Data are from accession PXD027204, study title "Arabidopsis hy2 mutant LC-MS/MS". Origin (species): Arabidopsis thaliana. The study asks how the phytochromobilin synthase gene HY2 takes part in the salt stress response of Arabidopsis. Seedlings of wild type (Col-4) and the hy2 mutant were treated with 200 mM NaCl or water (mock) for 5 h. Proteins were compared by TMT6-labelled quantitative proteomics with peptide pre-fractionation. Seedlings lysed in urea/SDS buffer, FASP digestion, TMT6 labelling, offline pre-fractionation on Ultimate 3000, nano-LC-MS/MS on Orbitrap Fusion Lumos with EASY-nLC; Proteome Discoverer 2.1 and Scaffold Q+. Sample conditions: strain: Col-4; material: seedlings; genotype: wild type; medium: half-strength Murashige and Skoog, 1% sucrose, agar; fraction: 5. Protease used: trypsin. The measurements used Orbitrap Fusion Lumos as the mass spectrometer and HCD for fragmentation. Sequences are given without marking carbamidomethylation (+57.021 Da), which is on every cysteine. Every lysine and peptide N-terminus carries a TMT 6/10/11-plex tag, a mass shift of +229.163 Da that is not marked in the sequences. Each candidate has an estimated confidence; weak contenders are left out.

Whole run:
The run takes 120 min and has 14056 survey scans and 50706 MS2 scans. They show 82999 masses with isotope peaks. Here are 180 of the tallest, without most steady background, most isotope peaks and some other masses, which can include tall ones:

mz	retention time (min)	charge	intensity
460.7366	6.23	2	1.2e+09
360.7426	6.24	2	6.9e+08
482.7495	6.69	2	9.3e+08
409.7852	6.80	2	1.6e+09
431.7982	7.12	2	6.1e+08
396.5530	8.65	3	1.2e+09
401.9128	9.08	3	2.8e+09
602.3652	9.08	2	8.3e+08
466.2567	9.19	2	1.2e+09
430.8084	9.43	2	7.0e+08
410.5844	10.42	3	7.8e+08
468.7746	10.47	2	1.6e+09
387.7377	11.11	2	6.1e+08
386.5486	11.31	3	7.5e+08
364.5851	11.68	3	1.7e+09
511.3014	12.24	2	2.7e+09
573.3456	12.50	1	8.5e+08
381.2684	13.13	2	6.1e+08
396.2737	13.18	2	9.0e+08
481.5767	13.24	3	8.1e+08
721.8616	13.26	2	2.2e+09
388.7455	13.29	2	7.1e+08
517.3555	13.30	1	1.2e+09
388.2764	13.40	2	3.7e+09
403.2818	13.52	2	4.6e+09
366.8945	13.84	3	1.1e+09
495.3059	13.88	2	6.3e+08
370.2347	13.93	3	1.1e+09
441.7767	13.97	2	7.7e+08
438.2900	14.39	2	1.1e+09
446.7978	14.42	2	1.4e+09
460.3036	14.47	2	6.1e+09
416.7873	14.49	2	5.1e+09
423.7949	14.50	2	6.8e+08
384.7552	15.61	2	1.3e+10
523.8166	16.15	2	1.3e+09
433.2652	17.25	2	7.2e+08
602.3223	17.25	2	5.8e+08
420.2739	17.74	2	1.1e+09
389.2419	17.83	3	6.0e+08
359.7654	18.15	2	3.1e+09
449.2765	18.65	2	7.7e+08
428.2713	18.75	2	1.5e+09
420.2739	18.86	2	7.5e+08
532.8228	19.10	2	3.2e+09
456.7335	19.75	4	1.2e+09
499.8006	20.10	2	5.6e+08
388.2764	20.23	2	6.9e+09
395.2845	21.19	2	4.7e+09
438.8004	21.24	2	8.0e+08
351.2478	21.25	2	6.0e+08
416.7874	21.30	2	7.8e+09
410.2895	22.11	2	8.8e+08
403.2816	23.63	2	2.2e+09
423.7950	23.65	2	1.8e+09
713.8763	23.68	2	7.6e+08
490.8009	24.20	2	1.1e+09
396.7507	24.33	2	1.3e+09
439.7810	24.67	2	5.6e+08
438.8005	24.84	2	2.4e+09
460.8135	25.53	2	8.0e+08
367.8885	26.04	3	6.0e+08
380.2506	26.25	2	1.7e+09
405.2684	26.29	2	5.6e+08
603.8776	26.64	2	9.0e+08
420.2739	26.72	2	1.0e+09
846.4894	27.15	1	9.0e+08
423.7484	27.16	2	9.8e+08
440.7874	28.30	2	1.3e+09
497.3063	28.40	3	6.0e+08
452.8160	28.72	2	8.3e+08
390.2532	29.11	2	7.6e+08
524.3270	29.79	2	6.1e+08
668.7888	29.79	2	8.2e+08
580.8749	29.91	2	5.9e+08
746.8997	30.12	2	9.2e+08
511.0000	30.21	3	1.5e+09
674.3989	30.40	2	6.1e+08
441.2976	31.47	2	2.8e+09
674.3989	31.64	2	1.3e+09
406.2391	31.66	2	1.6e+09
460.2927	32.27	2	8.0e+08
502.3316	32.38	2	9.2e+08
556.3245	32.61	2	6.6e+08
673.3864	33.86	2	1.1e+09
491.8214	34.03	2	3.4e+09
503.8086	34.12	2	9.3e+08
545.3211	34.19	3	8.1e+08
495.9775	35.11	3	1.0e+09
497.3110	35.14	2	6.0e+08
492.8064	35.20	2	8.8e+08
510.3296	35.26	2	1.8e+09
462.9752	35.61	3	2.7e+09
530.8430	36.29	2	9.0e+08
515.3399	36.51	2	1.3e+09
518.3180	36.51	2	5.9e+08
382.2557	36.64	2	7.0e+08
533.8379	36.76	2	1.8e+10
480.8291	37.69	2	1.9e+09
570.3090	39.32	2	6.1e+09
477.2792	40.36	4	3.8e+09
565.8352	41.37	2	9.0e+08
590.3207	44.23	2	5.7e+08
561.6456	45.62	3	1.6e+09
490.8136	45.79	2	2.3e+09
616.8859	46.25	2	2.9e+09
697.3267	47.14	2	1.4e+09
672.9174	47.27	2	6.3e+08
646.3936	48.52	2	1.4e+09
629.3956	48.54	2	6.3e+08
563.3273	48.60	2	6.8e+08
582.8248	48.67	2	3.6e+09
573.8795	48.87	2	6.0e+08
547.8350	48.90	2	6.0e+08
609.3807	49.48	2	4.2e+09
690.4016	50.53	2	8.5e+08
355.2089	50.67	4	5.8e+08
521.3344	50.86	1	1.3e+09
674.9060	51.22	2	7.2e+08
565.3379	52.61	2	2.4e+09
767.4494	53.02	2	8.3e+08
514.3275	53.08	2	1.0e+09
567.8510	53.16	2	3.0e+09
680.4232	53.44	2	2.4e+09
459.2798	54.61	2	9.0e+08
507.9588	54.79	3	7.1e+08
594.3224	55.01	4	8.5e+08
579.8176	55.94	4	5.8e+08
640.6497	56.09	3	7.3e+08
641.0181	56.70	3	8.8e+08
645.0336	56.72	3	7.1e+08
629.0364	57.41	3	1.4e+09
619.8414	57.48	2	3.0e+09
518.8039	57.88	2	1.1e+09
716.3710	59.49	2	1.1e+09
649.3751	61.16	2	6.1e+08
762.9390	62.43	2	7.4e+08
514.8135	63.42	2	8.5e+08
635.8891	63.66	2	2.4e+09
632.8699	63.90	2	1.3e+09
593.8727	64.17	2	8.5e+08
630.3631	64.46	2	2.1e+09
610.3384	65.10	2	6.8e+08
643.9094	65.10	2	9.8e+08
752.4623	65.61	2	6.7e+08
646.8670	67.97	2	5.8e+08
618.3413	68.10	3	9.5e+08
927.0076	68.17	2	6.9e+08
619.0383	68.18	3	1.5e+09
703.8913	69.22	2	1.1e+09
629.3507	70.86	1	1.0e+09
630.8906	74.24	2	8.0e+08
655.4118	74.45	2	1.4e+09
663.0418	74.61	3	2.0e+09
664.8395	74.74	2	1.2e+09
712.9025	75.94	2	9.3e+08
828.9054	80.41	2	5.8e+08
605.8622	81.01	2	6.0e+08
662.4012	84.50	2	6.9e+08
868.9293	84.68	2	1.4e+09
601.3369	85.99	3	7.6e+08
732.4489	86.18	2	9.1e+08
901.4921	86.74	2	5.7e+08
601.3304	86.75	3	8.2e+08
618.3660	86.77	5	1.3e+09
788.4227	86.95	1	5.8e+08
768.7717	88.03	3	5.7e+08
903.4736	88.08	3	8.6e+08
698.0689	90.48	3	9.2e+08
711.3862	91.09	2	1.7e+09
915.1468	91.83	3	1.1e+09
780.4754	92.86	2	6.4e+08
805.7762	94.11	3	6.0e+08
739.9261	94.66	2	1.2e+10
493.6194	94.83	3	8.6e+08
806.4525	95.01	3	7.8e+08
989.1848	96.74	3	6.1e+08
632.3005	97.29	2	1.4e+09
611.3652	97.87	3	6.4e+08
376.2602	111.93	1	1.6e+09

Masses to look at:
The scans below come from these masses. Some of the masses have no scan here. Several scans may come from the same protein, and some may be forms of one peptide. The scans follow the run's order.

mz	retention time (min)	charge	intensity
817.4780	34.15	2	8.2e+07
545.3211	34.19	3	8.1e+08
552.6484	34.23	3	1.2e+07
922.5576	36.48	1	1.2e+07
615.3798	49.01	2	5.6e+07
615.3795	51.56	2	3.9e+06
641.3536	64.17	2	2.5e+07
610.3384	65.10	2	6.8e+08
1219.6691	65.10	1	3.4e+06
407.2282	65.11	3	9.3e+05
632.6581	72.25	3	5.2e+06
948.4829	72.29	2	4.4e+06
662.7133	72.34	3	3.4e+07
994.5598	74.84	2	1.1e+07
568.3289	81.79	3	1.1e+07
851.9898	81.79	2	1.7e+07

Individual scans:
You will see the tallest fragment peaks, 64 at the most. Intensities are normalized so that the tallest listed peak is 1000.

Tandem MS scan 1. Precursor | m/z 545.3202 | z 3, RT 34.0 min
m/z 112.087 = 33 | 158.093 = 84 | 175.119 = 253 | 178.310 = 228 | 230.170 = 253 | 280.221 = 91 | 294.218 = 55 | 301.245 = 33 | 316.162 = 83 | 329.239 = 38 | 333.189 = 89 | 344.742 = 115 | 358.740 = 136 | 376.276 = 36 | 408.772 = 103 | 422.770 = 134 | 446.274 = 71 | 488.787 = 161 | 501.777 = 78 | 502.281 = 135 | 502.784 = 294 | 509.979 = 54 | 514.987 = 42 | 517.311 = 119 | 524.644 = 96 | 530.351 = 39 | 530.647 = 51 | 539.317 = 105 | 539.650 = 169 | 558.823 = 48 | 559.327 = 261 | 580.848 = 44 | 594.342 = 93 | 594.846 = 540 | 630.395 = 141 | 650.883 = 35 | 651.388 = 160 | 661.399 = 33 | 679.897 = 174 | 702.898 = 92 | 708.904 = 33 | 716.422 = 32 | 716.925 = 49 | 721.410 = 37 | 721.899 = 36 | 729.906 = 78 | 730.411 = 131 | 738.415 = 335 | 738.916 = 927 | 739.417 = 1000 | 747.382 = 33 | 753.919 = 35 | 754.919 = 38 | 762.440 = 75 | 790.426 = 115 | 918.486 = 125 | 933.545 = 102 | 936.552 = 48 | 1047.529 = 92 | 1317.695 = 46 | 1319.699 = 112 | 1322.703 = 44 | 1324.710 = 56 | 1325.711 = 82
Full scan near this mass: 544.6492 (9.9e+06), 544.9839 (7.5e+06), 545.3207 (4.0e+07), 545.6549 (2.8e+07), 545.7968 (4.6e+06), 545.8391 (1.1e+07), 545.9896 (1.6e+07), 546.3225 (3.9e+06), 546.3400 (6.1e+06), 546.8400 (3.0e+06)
Candidates, best first: {"KEQCLALGTR": "99%"}
Peak annotations: 112.087: imm R-NH3, 158.093: y1-NH3, 175.119: y1, 230.170: whole tag, 294.218: b1(2+), 316.162: y3-NH3, 333.189: y3, 358.740: b2(2+), 422.770: b3(2+), 446.274: y4, 502.784: b4(2+), 517.311: y5, 539.317: prec-H2O(3+), 539.650: prec-NH3(3+), 559.327: b5(2+), 594.846: b6(2+), 630.395: y6, 651.388: b7(2+), 679.897: b8(2+), 790.426: y7, 918.486: y8, 1047.529: y9

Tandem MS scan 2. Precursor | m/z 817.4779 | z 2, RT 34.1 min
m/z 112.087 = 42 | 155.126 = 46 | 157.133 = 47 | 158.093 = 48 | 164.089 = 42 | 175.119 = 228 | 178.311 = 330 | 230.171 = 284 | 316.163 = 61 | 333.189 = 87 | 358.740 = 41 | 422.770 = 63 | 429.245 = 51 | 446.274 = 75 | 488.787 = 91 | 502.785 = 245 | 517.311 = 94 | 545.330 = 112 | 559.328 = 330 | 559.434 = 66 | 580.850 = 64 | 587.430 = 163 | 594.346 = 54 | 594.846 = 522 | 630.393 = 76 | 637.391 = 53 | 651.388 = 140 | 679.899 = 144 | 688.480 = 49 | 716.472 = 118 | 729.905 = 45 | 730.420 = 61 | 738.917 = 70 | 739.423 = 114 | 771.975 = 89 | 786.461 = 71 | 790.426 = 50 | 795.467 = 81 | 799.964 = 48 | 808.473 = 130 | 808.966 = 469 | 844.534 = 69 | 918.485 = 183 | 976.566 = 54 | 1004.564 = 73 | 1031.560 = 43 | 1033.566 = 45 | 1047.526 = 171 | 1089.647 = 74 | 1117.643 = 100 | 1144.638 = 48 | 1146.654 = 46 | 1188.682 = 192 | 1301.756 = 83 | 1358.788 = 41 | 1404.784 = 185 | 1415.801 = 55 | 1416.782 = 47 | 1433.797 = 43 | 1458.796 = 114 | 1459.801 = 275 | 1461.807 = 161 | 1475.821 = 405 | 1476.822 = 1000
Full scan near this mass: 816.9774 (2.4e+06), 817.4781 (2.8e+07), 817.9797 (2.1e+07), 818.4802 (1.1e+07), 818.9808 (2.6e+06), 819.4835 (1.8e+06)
The same neutral mass as scan 1, at another charge and at about the same time. Shared peaks include that scan's y1, y3, y4, y5, y6, y7, y8 and y9.
Candidates, best first: {"KEQCLALGTR": "99%"}
Peak annotations: 112.087: imm R-NH3, 158.093: y1-NH3, 175.119: y1, 230.171: whole tag, 316.163: y3-NH3, 333.189: y3, 429.245: y4-NH3, 446.274: y4, 517.311: y5, 559.328: b5(2+), 559.434: a1, 587.430: b1, 594.846: b6(2+), 630.393: y6, 651.388: b7(2+), 679.899: b8(2+), 688.480: a2, 716.472: b2, 730.420: b9(2+), 790.426: y7, 808.473: prec-H2O(2+), 808.966: prec-NH3(2+), 844.534: b3, 918.485: y8, 976.566: a4, 1004.564: b4, 1047.526: y9, 1089.647: a5, 1117.643: b5, 1188.682: b6, 1358.788: b8

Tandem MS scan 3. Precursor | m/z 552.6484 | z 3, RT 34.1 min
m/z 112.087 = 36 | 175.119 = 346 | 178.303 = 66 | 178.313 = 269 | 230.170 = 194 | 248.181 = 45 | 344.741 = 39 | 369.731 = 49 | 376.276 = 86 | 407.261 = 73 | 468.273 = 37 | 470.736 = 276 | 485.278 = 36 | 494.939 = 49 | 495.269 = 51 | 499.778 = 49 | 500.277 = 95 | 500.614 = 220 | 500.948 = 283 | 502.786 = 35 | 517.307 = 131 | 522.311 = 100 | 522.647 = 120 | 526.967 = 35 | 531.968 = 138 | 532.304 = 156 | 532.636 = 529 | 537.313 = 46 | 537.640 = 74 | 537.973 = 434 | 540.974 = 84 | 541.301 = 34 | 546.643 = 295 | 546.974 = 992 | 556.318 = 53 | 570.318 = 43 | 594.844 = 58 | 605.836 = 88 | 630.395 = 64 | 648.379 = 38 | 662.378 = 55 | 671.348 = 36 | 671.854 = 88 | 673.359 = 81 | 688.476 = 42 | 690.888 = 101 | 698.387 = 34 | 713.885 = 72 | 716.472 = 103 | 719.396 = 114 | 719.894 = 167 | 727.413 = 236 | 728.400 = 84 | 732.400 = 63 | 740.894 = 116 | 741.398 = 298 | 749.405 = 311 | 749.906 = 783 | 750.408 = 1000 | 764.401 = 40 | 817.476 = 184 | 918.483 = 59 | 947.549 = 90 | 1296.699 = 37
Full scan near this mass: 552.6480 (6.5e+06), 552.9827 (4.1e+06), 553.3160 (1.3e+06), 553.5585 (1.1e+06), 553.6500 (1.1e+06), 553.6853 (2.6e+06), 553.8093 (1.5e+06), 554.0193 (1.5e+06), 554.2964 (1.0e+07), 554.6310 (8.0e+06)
Relative to scan 2, this peptide measures about 21.98 Da heavier. Recurring here: that scan's y1, y5, y6 and y8. Moved by the same mass, divided by the ion's charge: that scan's b5(2+) to 570.318, b6(2+) to 605.836, b7(2+) to 662.378, b8(2+) to 690.888.
Candidates, best first: {"KEQCLALGTR + a sodium ion in place of a proton (+21.982 Da) (site open)": "75%"}
Peak annotations: 112.087: imm R-NH3, 175.119: y1, 230.170: whole tag, 369.731: b2(2+), 517.307: y5, 546.643: prec-H2O(3+), 546.974: prec-NH3(3+), 570.318: b5(2+), 605.836: b6(2+), 630.395: y6, 662.378: b7(2+), 690.888: b8(2+), 918.483: y8

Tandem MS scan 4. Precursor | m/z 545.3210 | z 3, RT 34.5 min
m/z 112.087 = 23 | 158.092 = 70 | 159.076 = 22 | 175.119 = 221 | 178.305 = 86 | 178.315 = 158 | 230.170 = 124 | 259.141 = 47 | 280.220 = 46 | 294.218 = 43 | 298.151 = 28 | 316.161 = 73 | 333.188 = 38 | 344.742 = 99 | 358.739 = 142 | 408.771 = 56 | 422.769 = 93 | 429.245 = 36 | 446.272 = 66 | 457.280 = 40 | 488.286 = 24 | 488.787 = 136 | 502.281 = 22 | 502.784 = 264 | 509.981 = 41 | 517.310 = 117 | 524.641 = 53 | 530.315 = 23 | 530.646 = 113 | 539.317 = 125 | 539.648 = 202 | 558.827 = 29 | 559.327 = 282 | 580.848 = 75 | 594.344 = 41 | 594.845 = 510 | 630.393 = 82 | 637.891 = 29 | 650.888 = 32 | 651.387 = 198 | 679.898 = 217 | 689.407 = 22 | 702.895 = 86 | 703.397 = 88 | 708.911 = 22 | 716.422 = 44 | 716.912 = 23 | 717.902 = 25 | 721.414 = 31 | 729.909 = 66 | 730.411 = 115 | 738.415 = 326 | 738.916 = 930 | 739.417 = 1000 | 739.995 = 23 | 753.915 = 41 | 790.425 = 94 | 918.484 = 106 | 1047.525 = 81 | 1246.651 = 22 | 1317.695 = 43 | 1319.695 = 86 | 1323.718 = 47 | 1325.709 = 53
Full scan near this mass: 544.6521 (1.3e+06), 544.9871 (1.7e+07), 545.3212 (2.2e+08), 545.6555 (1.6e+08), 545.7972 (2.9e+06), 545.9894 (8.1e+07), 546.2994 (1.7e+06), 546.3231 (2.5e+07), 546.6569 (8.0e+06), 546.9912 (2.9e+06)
The same neutral mass as scan 2, at another charge and at about the same time. The peaks in common include scan 2's y1, y3, y4, y5, y6, y7, y8 and y9.
Candidates, best first: {"KEQCLALGTR": "99%"}
Peak annotations: 112.087: imm R-NH3, 158.092: y1-NH3, 159.076: internal GT, 175.119: y1, 230.170: whole tag, 259.141: y2-NH3, 294.218: b1(2+), 316.161: y3-NH3, 333.188: y3, 358.739: b2(2+), 422.769: b3(2+), 429.245: y4-NH3, 446.272: y4, 502.784: b4(2+), 517.310: y5, 539.317: prec-H2O(3+), 539.648: prec-NH3(3+), 559.327: b5(2+), 594.845: b6(2+), 630.393: y6, 651.387: b7(2+), 679.898: b8(2+), 721.414: b9-H2O(2+), 790.425: y7, 918.484: y8, 1047.525: y9

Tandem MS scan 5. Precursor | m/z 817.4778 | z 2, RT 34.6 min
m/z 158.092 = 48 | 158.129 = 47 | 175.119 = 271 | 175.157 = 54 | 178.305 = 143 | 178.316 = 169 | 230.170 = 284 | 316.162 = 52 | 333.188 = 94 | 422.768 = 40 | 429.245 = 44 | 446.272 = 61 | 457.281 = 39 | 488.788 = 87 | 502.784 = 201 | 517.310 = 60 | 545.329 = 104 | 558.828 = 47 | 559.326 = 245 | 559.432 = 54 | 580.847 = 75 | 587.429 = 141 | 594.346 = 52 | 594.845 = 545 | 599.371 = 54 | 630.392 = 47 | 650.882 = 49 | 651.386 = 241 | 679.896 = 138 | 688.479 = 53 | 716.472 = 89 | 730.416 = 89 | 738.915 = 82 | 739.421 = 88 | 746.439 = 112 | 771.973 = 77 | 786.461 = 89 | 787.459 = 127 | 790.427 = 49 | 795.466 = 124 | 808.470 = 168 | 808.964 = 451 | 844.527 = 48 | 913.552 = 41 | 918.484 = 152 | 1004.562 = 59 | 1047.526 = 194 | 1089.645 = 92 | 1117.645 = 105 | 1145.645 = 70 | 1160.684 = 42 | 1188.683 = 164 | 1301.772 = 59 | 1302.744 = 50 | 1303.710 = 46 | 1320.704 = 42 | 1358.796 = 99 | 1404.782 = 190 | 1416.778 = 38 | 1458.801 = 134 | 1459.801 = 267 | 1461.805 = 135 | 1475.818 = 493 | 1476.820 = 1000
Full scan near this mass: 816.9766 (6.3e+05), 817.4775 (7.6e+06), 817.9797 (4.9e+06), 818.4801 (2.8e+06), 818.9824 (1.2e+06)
Same neutral mass as scan 4, in a different charge state and at about the same time. The peaks in common include that scan's y1, y3, y4, y5, y6, y7, y8 and y9.
Candidates, best first: {"KEQCLALGTR": "99%"}
Peak annotations: 158.092: y1-NH3, 175.119: y1, 230.170: whole tag, 316.162: y3-NH3, 333.188: y3, 429.245: y4-NH3, 446.272: y4, 517.310: y5, 559.326: b5(2+), 559.432: a1, 587.429: b1, 594.845: b6(2+), 630.392: y6, 651.386: b7(2+), 679.896: b8(2+), 688.479: a2, 716.472: b2, 730.416: b9(2+), 790.427: y7, 808.470: prec-H2O(2+), 808.964: prec-NH3(2+), 844.527: b3, 918.484: y8, 1004.562: b4, 1047.526: y9, 1089.645: a5, 1117.645: b5, 1160.684: a6, 1188.683: b6, 1301.772: b7, 1358.796: b8

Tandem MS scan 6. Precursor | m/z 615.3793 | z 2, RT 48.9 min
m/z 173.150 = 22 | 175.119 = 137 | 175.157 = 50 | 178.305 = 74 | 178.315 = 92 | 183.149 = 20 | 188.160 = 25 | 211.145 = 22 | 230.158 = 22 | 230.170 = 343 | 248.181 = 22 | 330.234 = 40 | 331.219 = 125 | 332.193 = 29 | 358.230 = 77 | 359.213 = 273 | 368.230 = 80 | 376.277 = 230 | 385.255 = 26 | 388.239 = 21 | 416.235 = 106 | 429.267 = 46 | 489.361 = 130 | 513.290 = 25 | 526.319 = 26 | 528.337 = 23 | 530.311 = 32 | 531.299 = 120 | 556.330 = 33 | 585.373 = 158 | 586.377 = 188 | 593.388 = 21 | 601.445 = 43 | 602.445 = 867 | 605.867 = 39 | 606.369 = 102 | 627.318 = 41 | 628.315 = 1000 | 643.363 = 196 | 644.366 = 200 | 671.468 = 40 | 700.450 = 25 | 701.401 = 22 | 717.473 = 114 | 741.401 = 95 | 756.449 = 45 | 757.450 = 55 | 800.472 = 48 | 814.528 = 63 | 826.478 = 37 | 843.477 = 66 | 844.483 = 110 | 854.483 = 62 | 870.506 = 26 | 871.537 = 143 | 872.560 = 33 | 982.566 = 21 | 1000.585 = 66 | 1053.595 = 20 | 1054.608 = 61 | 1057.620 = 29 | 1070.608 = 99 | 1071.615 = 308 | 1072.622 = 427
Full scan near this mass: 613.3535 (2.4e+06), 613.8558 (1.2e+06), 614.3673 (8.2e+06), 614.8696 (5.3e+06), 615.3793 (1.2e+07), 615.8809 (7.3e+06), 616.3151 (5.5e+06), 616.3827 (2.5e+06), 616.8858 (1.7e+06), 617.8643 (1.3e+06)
Candidates, best first: {"EGPN[Deamidated]LLK": "99%"}
Peak annotations: 230.170: whole tag, 331.219: a1, 359.213: b1, 376.277: y1, 388.239: a2, 416.235: b2, 489.361: y2, 513.290: b3, 602.445: y3, 628.315: b4, 700.450: y4-NH3, 717.473: y4, 741.401: b5, 814.528: y5, 854.483: b6

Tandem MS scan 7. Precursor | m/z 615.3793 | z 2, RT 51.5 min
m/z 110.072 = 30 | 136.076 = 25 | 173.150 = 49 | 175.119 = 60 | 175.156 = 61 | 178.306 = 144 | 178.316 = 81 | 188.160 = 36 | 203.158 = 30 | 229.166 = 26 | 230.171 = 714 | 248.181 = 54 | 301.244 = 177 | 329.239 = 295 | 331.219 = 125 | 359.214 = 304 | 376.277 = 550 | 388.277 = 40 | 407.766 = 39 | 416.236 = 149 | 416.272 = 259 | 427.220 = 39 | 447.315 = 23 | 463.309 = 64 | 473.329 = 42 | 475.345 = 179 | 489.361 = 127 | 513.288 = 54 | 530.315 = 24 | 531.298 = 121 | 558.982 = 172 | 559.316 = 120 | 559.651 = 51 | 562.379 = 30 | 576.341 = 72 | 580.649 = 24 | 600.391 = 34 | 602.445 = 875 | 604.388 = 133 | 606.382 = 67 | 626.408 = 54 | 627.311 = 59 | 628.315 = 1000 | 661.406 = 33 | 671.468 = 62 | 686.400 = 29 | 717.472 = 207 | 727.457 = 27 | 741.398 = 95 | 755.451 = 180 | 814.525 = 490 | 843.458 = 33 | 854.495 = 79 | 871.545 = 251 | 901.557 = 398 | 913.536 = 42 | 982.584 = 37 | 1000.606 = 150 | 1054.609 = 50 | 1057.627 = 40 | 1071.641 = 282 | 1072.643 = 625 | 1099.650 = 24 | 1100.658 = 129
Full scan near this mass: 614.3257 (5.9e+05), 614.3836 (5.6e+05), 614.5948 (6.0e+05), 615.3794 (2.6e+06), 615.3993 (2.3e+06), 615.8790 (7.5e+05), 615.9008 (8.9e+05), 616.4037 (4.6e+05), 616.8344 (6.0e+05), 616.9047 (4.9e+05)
The same precursor as scan 6, but 3 min later. Recurring here: scan 6's b3, b4, b5, y1, y2, y3, y4 and y5.
Candidates, best first: {"EGPN[Deamidated]LLK": "99%"}
Peak annotations: 230.171: whole tag, 331.219: a1, 359.214: b1, 376.277: y1, 407.766: y5(2+), 416.236: b2, 489.361: y2, 513.288: b3, 602.445: y3, 628.315: b4, 717.472: y4, 741.398: b5, 814.525: y5, 871.545: y6

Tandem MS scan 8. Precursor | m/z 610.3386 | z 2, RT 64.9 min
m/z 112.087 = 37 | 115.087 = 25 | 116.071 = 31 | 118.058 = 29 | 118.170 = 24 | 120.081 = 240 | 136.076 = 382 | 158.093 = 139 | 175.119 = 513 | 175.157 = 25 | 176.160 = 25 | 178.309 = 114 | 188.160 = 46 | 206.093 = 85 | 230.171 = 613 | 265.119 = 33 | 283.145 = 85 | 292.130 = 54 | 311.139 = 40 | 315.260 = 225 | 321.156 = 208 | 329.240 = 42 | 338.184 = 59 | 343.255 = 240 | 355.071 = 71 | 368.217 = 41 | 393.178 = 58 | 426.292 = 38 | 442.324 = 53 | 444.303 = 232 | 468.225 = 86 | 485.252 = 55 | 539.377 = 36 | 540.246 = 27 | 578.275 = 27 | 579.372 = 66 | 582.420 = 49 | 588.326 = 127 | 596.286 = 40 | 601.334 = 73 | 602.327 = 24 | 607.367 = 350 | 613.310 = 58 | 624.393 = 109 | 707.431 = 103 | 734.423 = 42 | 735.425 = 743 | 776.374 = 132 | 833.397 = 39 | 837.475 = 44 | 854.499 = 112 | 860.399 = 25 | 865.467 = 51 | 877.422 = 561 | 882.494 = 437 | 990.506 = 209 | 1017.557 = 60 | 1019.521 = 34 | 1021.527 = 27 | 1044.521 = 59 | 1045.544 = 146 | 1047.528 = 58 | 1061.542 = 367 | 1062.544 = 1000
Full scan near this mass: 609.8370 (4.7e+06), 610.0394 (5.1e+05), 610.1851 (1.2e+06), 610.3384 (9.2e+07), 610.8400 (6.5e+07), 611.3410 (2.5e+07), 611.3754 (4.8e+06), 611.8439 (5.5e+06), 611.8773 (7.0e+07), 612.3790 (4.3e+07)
Candidates, best first: {"ITYQFYR": "99%"}
Peak annotations: 112.087: imm R-NH3, 120.081: imm F, 136.076: imm Y, 158.093: y1-NH3, 175.119: y1, 230.171: whole tag, 265.119: internal TY, 283.145: internal FY-CO, 292.130: internal YQ, 311.139: internal FY, 315.260: a1, 321.156: y2-NH3, 338.184: y2, 343.255: b1, 393.178: internal TYQ, 426.292: b2-H2O, 444.303: b2, 468.225: y3-NH3, 485.252: y3, 540.246: internal TYQF, 579.372: a3, 596.286: y4-NH3, 601.334: prec-H2O(2+), 607.367: b3, 613.310: y4, 707.431: a4, 735.425: b4, 776.374: y5, 854.499: a5, 860.399: y6-NH3, 865.467: b5-NH3, 877.422: y6, 882.494: b5

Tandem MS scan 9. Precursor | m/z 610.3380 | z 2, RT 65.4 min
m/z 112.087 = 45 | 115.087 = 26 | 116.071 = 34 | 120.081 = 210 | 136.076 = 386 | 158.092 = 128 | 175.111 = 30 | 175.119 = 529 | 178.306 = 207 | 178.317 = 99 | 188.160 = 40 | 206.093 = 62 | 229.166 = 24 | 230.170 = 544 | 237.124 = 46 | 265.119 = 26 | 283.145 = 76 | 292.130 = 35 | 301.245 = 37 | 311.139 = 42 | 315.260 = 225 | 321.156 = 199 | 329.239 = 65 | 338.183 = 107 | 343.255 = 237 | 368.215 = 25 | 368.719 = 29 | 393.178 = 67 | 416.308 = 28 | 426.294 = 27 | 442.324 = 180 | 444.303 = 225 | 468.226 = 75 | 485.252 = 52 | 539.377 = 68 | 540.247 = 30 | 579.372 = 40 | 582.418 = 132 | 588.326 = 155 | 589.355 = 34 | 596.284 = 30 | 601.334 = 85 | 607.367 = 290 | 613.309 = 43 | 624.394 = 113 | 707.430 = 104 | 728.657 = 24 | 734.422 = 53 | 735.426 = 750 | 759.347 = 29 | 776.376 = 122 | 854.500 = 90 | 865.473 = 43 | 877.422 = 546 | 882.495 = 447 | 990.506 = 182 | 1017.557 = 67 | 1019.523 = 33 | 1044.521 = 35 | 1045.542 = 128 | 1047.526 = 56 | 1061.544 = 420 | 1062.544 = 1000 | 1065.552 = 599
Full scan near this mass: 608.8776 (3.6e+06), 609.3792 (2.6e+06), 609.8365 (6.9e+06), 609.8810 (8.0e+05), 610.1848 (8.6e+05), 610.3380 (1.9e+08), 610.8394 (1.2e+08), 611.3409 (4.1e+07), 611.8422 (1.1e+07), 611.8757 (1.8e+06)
Same precursor as scan 8. Shared peaks include that scan's b4, b5, y1, y2, y3, y4, y5 and y6.
Candidates, best first: {"ITYQFYR": "99%"}
Peak annotations: 112.087: imm R-NH3, 120.081: imm F, 136.076: imm Y, 158.092: y1-NH3, 175.119: y1, 230.170: whole tag, 237.124: internal TY-CO, 265.119: internal TY, 283.145: internal FY-CO, 292.130: internal YQ, 311.139: internal FY, 315.260: a1, 321.156: y2-NH3, 338.183: y2, 343.255: b1, 393.178: internal TYQ, 416.308: a2, 426.294: b2-H2O, 444.303: b2, 468.226: y3-NH3, 485.252: y3, 540.247: internal TYQF, 579.372: a3, 589.355: b3-H2O, 596.284: y4-NH3, 601.334: prec-H2O(2+), 607.367: b3, 613.309: y4, 707.430: a4, 735.426: b4, 759.347: y5-NH3, 776.376: y5, 854.500: a5, 865.473: b5-NH3, 877.422: y6, 882.495: b5

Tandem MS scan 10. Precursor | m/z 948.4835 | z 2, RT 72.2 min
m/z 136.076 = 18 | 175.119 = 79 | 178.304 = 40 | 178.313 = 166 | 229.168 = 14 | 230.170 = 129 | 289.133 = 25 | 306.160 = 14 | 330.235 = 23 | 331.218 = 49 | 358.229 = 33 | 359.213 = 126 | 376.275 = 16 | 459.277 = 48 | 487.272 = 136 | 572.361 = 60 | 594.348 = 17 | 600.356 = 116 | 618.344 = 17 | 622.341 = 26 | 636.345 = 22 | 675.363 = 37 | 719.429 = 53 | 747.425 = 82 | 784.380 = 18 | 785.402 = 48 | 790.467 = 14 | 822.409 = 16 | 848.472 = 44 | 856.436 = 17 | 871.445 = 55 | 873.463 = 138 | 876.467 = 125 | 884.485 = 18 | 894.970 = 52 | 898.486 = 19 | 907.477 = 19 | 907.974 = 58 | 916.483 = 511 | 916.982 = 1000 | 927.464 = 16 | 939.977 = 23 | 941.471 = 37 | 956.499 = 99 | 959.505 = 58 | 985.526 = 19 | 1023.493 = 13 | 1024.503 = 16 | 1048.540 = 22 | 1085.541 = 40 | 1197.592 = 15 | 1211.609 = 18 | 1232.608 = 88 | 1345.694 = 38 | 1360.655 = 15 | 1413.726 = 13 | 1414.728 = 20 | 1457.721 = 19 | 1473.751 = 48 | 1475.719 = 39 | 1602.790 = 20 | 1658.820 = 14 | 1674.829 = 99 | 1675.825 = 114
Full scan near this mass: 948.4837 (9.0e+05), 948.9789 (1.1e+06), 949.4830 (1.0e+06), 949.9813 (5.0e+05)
Candidates, best first: {"EQIFEM[Oxidation]PTGGAAIMR": "99%"}
Peak annotations: 175.119: y1, 230.170: whole tag, 289.133: y2-NH3, 306.160: y2, 331.218: a1, 359.213: b1, 459.277: a2, 487.272: b2, 572.361: a3, 600.356: b3, 618.344: y6, 675.363: y7, 719.429: a4, 747.425: b4, 848.472: a5, 856.436: y9-NH3, 873.463: y9, 876.467: b5, 916.483: prec-CH4SO(2+), 916.982: prec-CH4SO(2+) isotope, 939.977: prec-NH3(2+), 956.499: y10-CH4SO, 959.505: b6-CH4SO, 1085.541: y11-CH4SO, 1232.608: y12-CH4SO, 1345.694: y13-CH4SO, 1413.726: b12-CH4SO, 1414.728: b12-CH4SO isotope, 1473.751: y14-CH4SO
Probable second peptide in the scan: QTYYLSM[Oxidation]EYLQGR (2+), giving 622.341: b3, 636.345: y5, 785.402: b4, 898.486: b5, 985.526: b6

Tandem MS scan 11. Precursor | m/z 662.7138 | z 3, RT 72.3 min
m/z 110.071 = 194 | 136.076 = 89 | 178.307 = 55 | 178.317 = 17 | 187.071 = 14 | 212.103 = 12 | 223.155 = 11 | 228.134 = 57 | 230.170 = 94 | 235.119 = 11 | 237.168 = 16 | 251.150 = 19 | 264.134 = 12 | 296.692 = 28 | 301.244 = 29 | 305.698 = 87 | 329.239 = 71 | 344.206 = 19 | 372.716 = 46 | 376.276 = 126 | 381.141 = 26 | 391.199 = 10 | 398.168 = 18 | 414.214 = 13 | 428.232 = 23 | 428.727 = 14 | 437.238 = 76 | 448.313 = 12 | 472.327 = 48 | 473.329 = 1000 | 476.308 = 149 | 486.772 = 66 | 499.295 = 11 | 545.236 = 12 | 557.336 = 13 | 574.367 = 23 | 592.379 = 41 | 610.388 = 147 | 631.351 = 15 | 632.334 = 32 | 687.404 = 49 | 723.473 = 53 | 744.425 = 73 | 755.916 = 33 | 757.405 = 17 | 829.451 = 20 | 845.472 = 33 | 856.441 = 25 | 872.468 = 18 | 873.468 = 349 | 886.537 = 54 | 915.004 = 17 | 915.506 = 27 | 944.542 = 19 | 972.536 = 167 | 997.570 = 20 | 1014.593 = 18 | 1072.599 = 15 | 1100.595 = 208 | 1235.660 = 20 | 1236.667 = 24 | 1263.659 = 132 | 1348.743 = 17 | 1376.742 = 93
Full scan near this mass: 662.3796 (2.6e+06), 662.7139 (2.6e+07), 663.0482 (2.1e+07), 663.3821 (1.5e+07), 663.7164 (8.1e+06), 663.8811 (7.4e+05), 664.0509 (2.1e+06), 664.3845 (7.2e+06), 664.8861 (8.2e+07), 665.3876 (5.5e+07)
Candidates, best first: {"VFPNGEVQYLHPK": "99%"}
Peak annotations: 110.071: imm H, 136.076: imm Y, 187.071: internal GE, 212.103: internal PN, 223.155: internal LH-CO, 228.134: internal VQ, 230.170: whole tag, 235.119: internal HP, 237.168: y2(2+), 251.150: internal LH, 301.244: a1, 305.698: y3(2+), 329.239: b1, 376.276: y1, 391.199: internal VQY, 398.168: internal PNGE, 414.214: internal YLH, 448.313: a2, 473.329: y2, 476.308: b2, 557.336: y7(2+), 592.379: y3-H2O, 610.388: y3, 687.404: b4, 723.473: y4, 744.425: b5, 755.916: y11(2+), 757.405: b11(2+), 829.451: y12(2+), 845.472: a6, 856.441: b6-NH3, 873.468: b6, 886.537: y5, 944.542: a7, 972.536: b7, 997.570: y6-NH3, 1014.593: y6, 1072.599: a8, 1100.595: b8, 1235.660: a9, 1236.667: a9 isotope, 1263.659: b9, 1348.743: a10, 1376.742: b10

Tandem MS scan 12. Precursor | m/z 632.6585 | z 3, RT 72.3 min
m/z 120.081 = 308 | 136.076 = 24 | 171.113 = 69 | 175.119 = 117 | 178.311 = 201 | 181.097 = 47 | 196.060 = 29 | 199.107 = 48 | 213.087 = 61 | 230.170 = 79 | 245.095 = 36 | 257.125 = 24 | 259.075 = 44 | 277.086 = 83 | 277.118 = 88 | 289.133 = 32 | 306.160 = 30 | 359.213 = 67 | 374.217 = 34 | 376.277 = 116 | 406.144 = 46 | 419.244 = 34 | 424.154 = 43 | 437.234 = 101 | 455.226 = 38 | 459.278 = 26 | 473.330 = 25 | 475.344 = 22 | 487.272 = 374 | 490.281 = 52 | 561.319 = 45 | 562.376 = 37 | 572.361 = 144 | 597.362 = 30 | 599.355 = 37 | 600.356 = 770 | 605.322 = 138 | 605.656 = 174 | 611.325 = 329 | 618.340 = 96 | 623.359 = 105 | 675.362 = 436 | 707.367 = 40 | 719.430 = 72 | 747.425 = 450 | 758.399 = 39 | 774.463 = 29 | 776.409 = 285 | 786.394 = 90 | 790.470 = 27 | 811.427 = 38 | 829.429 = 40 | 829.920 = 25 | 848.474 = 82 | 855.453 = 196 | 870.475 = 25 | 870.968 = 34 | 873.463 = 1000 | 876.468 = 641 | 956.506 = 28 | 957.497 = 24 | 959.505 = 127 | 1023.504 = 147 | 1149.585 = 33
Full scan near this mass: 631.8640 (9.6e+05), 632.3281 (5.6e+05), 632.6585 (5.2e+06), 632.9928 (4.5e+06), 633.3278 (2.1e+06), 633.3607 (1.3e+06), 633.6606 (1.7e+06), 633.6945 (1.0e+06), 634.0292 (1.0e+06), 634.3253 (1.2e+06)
Same neutral mass as scan 10, at another charge and at about the same time. The peaks in common include that scan's b3, b4, b5, y1, y2, y6, y7 and y9.
Candidates, best first: {"EQIFEM[Oxidation]PTGGAAIMR": "99%"}
Peak annotations: 120.081: imm F, 171.113: internal PT-CO, 175.119: y1, 181.097: internal PT-H2O, 199.107: internal PT, 230.170: whole tag, 245.095: internal M[Oxidation]P, 257.125: internal GGAA, 259.075: internal EM[Oxidation]-H2O, 277.086: internal EM[Oxidation], 277.118: internal FE, 289.133: y2-NH3, 306.160: y2, 359.213: b1, 406.144: internal FEM[Oxidation]-H2O, 419.244: y3, 424.154: internal FEM[Oxidation], 437.234: y9(2+), 455.226: internal PTGGAA, 459.278: a2, 487.272: b2, 490.281: y4, 561.319: y5, 572.361: a3, 600.356: b3, 611.325: prec-CH4SO(3+), 618.340: y6, 675.362: y7, 719.430: a4, 747.425: b4, 758.399: y8-H2O, 776.409: y8, 848.474: a5, 855.453: y9-H2O, 873.463: y9, 876.468: b5, 956.506: y10-CH4SO, 959.505: b6-CH4SO, 1023.504: b6

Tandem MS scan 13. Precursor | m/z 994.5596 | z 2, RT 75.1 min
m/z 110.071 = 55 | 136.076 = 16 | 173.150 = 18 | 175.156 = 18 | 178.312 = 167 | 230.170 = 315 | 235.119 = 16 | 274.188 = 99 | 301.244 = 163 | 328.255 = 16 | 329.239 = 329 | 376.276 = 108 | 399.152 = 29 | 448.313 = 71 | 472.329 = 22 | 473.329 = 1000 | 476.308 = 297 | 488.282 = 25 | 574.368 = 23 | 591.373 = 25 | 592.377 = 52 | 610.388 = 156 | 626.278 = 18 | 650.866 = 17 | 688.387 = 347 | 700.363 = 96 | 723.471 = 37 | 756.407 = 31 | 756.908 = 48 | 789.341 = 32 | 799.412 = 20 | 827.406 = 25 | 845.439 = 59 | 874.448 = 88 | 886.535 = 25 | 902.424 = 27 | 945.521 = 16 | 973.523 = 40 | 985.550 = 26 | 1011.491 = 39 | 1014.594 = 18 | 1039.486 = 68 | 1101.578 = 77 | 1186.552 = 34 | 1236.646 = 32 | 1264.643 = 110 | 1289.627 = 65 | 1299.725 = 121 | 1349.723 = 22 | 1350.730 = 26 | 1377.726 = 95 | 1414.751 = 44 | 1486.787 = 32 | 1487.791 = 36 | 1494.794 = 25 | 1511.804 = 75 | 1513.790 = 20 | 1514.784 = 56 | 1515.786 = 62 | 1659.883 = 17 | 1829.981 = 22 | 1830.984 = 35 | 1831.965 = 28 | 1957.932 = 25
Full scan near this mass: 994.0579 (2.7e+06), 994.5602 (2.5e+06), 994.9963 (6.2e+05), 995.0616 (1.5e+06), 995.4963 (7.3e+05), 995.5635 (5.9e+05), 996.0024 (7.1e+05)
Candidates, best first: {"VFPN[Deamidated]GEVQYLHPK as its M+1 isotope": "90%"}
Peak annotations: 110.071: imm H, 136.076: imm Y, 230.170: whole tag, 235.119: internal HP, 301.244: a1, 329.239: b1, 376.276: y1, 399.152: internal PN[Deamidated]GE, 448.313: a2, 473.329: y2, 476.308: b2, 592.377: y3-H2O, 610.388: y3, 626.278: internal PN[Deamidated]GEVQ, 688.387: b4, 723.471: y4, 756.407: y11(2+), 756.908: y11(2+) isotope, 874.448: b6, 886.535: y5, 945.521: a7, 973.523: b7, 985.550: prec-NH3(2+), 1014.594: y6, 1101.578: b8, 1236.646: a9, 1264.643: b9, 1299.725: y9, 1349.723: a10, 1350.730: a10 isotope, 1377.726: b10, 1414.751: y10, 1486.787: a11, 1487.791: a11 isotope, 1511.804: y11, 1514.784: b11, 1515.786: b11 isotope

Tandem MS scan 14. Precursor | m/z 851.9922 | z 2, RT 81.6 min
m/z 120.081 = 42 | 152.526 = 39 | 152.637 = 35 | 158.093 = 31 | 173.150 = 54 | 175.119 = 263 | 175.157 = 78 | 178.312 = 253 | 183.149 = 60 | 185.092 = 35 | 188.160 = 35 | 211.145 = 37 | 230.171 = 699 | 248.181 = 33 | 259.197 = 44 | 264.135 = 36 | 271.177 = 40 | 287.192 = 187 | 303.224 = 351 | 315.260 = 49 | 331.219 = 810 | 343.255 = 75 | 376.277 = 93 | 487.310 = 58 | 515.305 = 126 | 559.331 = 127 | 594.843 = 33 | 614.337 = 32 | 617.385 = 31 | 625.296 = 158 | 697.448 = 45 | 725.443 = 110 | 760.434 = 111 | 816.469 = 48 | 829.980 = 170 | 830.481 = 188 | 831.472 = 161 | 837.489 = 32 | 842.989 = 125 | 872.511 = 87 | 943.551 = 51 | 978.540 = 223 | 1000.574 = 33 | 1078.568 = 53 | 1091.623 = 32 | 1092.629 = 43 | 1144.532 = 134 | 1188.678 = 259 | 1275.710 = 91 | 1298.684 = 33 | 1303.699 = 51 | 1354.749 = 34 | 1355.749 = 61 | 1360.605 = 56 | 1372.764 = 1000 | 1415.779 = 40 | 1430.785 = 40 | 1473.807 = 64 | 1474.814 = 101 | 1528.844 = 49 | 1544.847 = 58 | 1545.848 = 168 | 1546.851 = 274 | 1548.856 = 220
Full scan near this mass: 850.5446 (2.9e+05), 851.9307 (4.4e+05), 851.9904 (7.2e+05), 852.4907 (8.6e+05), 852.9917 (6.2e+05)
Candidates, best first: {"TPSPIFAGSTGGLLR": "99%"}
Peak annotations: 120.081: imm F, 158.093: y1-NH3, 175.119: y1, 183.149: internal PI-CO, 185.092: internal PS, 211.145: internal PI, 230.171: whole tag, 271.177: y2-NH3, 303.224: a1, 331.219: b1, 487.310: a3, 515.305: b3, 594.843: y12(2+), 697.448: a5, 725.443: b5, 760.434: y8, 831.472: y9, 842.989: prec-H2O(2+), 872.511: b6, 943.551: b7, 978.540: y10, 1000.574: b8, 1091.623: y11, 1188.678: y12, 1275.710: y13, 1354.749: y14-H2O, 1355.749: y14-NH3, 1372.764: y14, 1415.779: b13

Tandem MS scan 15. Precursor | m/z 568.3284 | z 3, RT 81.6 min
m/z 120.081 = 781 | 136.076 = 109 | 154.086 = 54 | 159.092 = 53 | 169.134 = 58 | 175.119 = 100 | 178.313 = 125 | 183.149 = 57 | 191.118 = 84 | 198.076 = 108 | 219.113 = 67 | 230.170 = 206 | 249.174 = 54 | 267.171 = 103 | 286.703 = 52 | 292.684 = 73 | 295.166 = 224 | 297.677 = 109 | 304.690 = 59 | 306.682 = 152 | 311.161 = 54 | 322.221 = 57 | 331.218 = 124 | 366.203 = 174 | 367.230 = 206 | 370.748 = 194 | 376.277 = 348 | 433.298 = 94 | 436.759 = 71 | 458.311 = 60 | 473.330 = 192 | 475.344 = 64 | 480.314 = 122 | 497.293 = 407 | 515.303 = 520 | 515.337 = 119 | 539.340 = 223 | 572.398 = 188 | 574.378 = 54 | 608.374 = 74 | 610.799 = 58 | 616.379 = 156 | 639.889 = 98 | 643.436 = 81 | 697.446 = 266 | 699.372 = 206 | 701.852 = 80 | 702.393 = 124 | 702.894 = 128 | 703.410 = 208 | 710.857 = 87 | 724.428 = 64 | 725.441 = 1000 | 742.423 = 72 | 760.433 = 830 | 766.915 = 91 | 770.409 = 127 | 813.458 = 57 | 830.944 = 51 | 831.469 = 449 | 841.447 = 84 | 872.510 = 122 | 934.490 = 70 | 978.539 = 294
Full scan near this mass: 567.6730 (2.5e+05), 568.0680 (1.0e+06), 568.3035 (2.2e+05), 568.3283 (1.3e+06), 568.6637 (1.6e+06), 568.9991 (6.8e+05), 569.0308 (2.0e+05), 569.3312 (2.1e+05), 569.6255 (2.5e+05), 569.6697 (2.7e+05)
The same neutral mass as scan 14, at another charge and at about the same time. Shared peaks include scan 14's b1, b3, b5, b6, y1, y8, y9 and y10.
Candidates, best first: {"TPSPIFAGSTGGLLR": "99%"}
Peak annotations: 120.081: imm F, 175.119: y1, 191.118: internal FA-CO, 219.113: internal FA, 230.170: whole tag, 331.218: b1, 458.311: y4, 497.293: b3-H2O, 515.303: b3, 616.379: y6, 697.446: a5, 703.410: y7, 725.441: b5, 742.423: y8-H2O, 760.433: y8, 813.458: y9-H2O, 831.469: y9, 872.510: b6, 978.539: y10

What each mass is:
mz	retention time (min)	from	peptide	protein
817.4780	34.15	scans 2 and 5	KEQCLALGTR	psaD1 (or a close relative)
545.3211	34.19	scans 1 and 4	KEQCLALGTR	psaD1 (or a close relative)
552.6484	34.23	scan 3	KEQCLALGTR with a sodium ion in place of a proton (+21.982 Da); the site is not settled (uncertain)	psaD1 (or a close relative), if the peptide is right
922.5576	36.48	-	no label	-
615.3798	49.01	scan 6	EGPN[Deamidated]LLK	psaD1 (or a close relative)
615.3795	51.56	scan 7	EGPN[Deamidated]LLK	psaD1 (or a close relative)
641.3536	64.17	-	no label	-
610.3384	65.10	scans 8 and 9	ITYQFYR	psaD1 (or a close relative)
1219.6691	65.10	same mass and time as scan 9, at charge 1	ITYQFYR	psaD1 (or a close relative)
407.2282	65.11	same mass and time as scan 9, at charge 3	ITYQFYR	psaD1 (or a close relative)
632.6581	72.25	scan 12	EQIFEM[Oxidation]PTGGAAIMR	psaD1 (or a close relative)
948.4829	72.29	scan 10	EQIFEM[Oxidation]PTGGAAIMR	psaD1 (or a close relative)
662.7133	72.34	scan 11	VFPNGEVQYLHPK	psaD1 (or a close relative)
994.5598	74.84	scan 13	VFPN[Deamidated]GEVQYLHPK as its M+1 isotope	psaD1 (or a close relative)
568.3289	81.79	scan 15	TPSPIFAGSTGGLLR	psaD1 (or a close relative)
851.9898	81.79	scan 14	TPSPIFAGSTGGLLR	psaD1 (or a close relative)

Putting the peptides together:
- Scans 1, 2, 4, 5, 6, 7, 8, 9, 10, 11, 12, 13, 14 and 15: 6 peptides of Photosystem I reaction center subunit II-1, chloroplastic (psaD1, Q9S7H1). These scans cover residues 76-90, 107-128, 132-141 and 148-167 of its 208 residues. Each could also come from a close relative. Scan 3 may belong here too.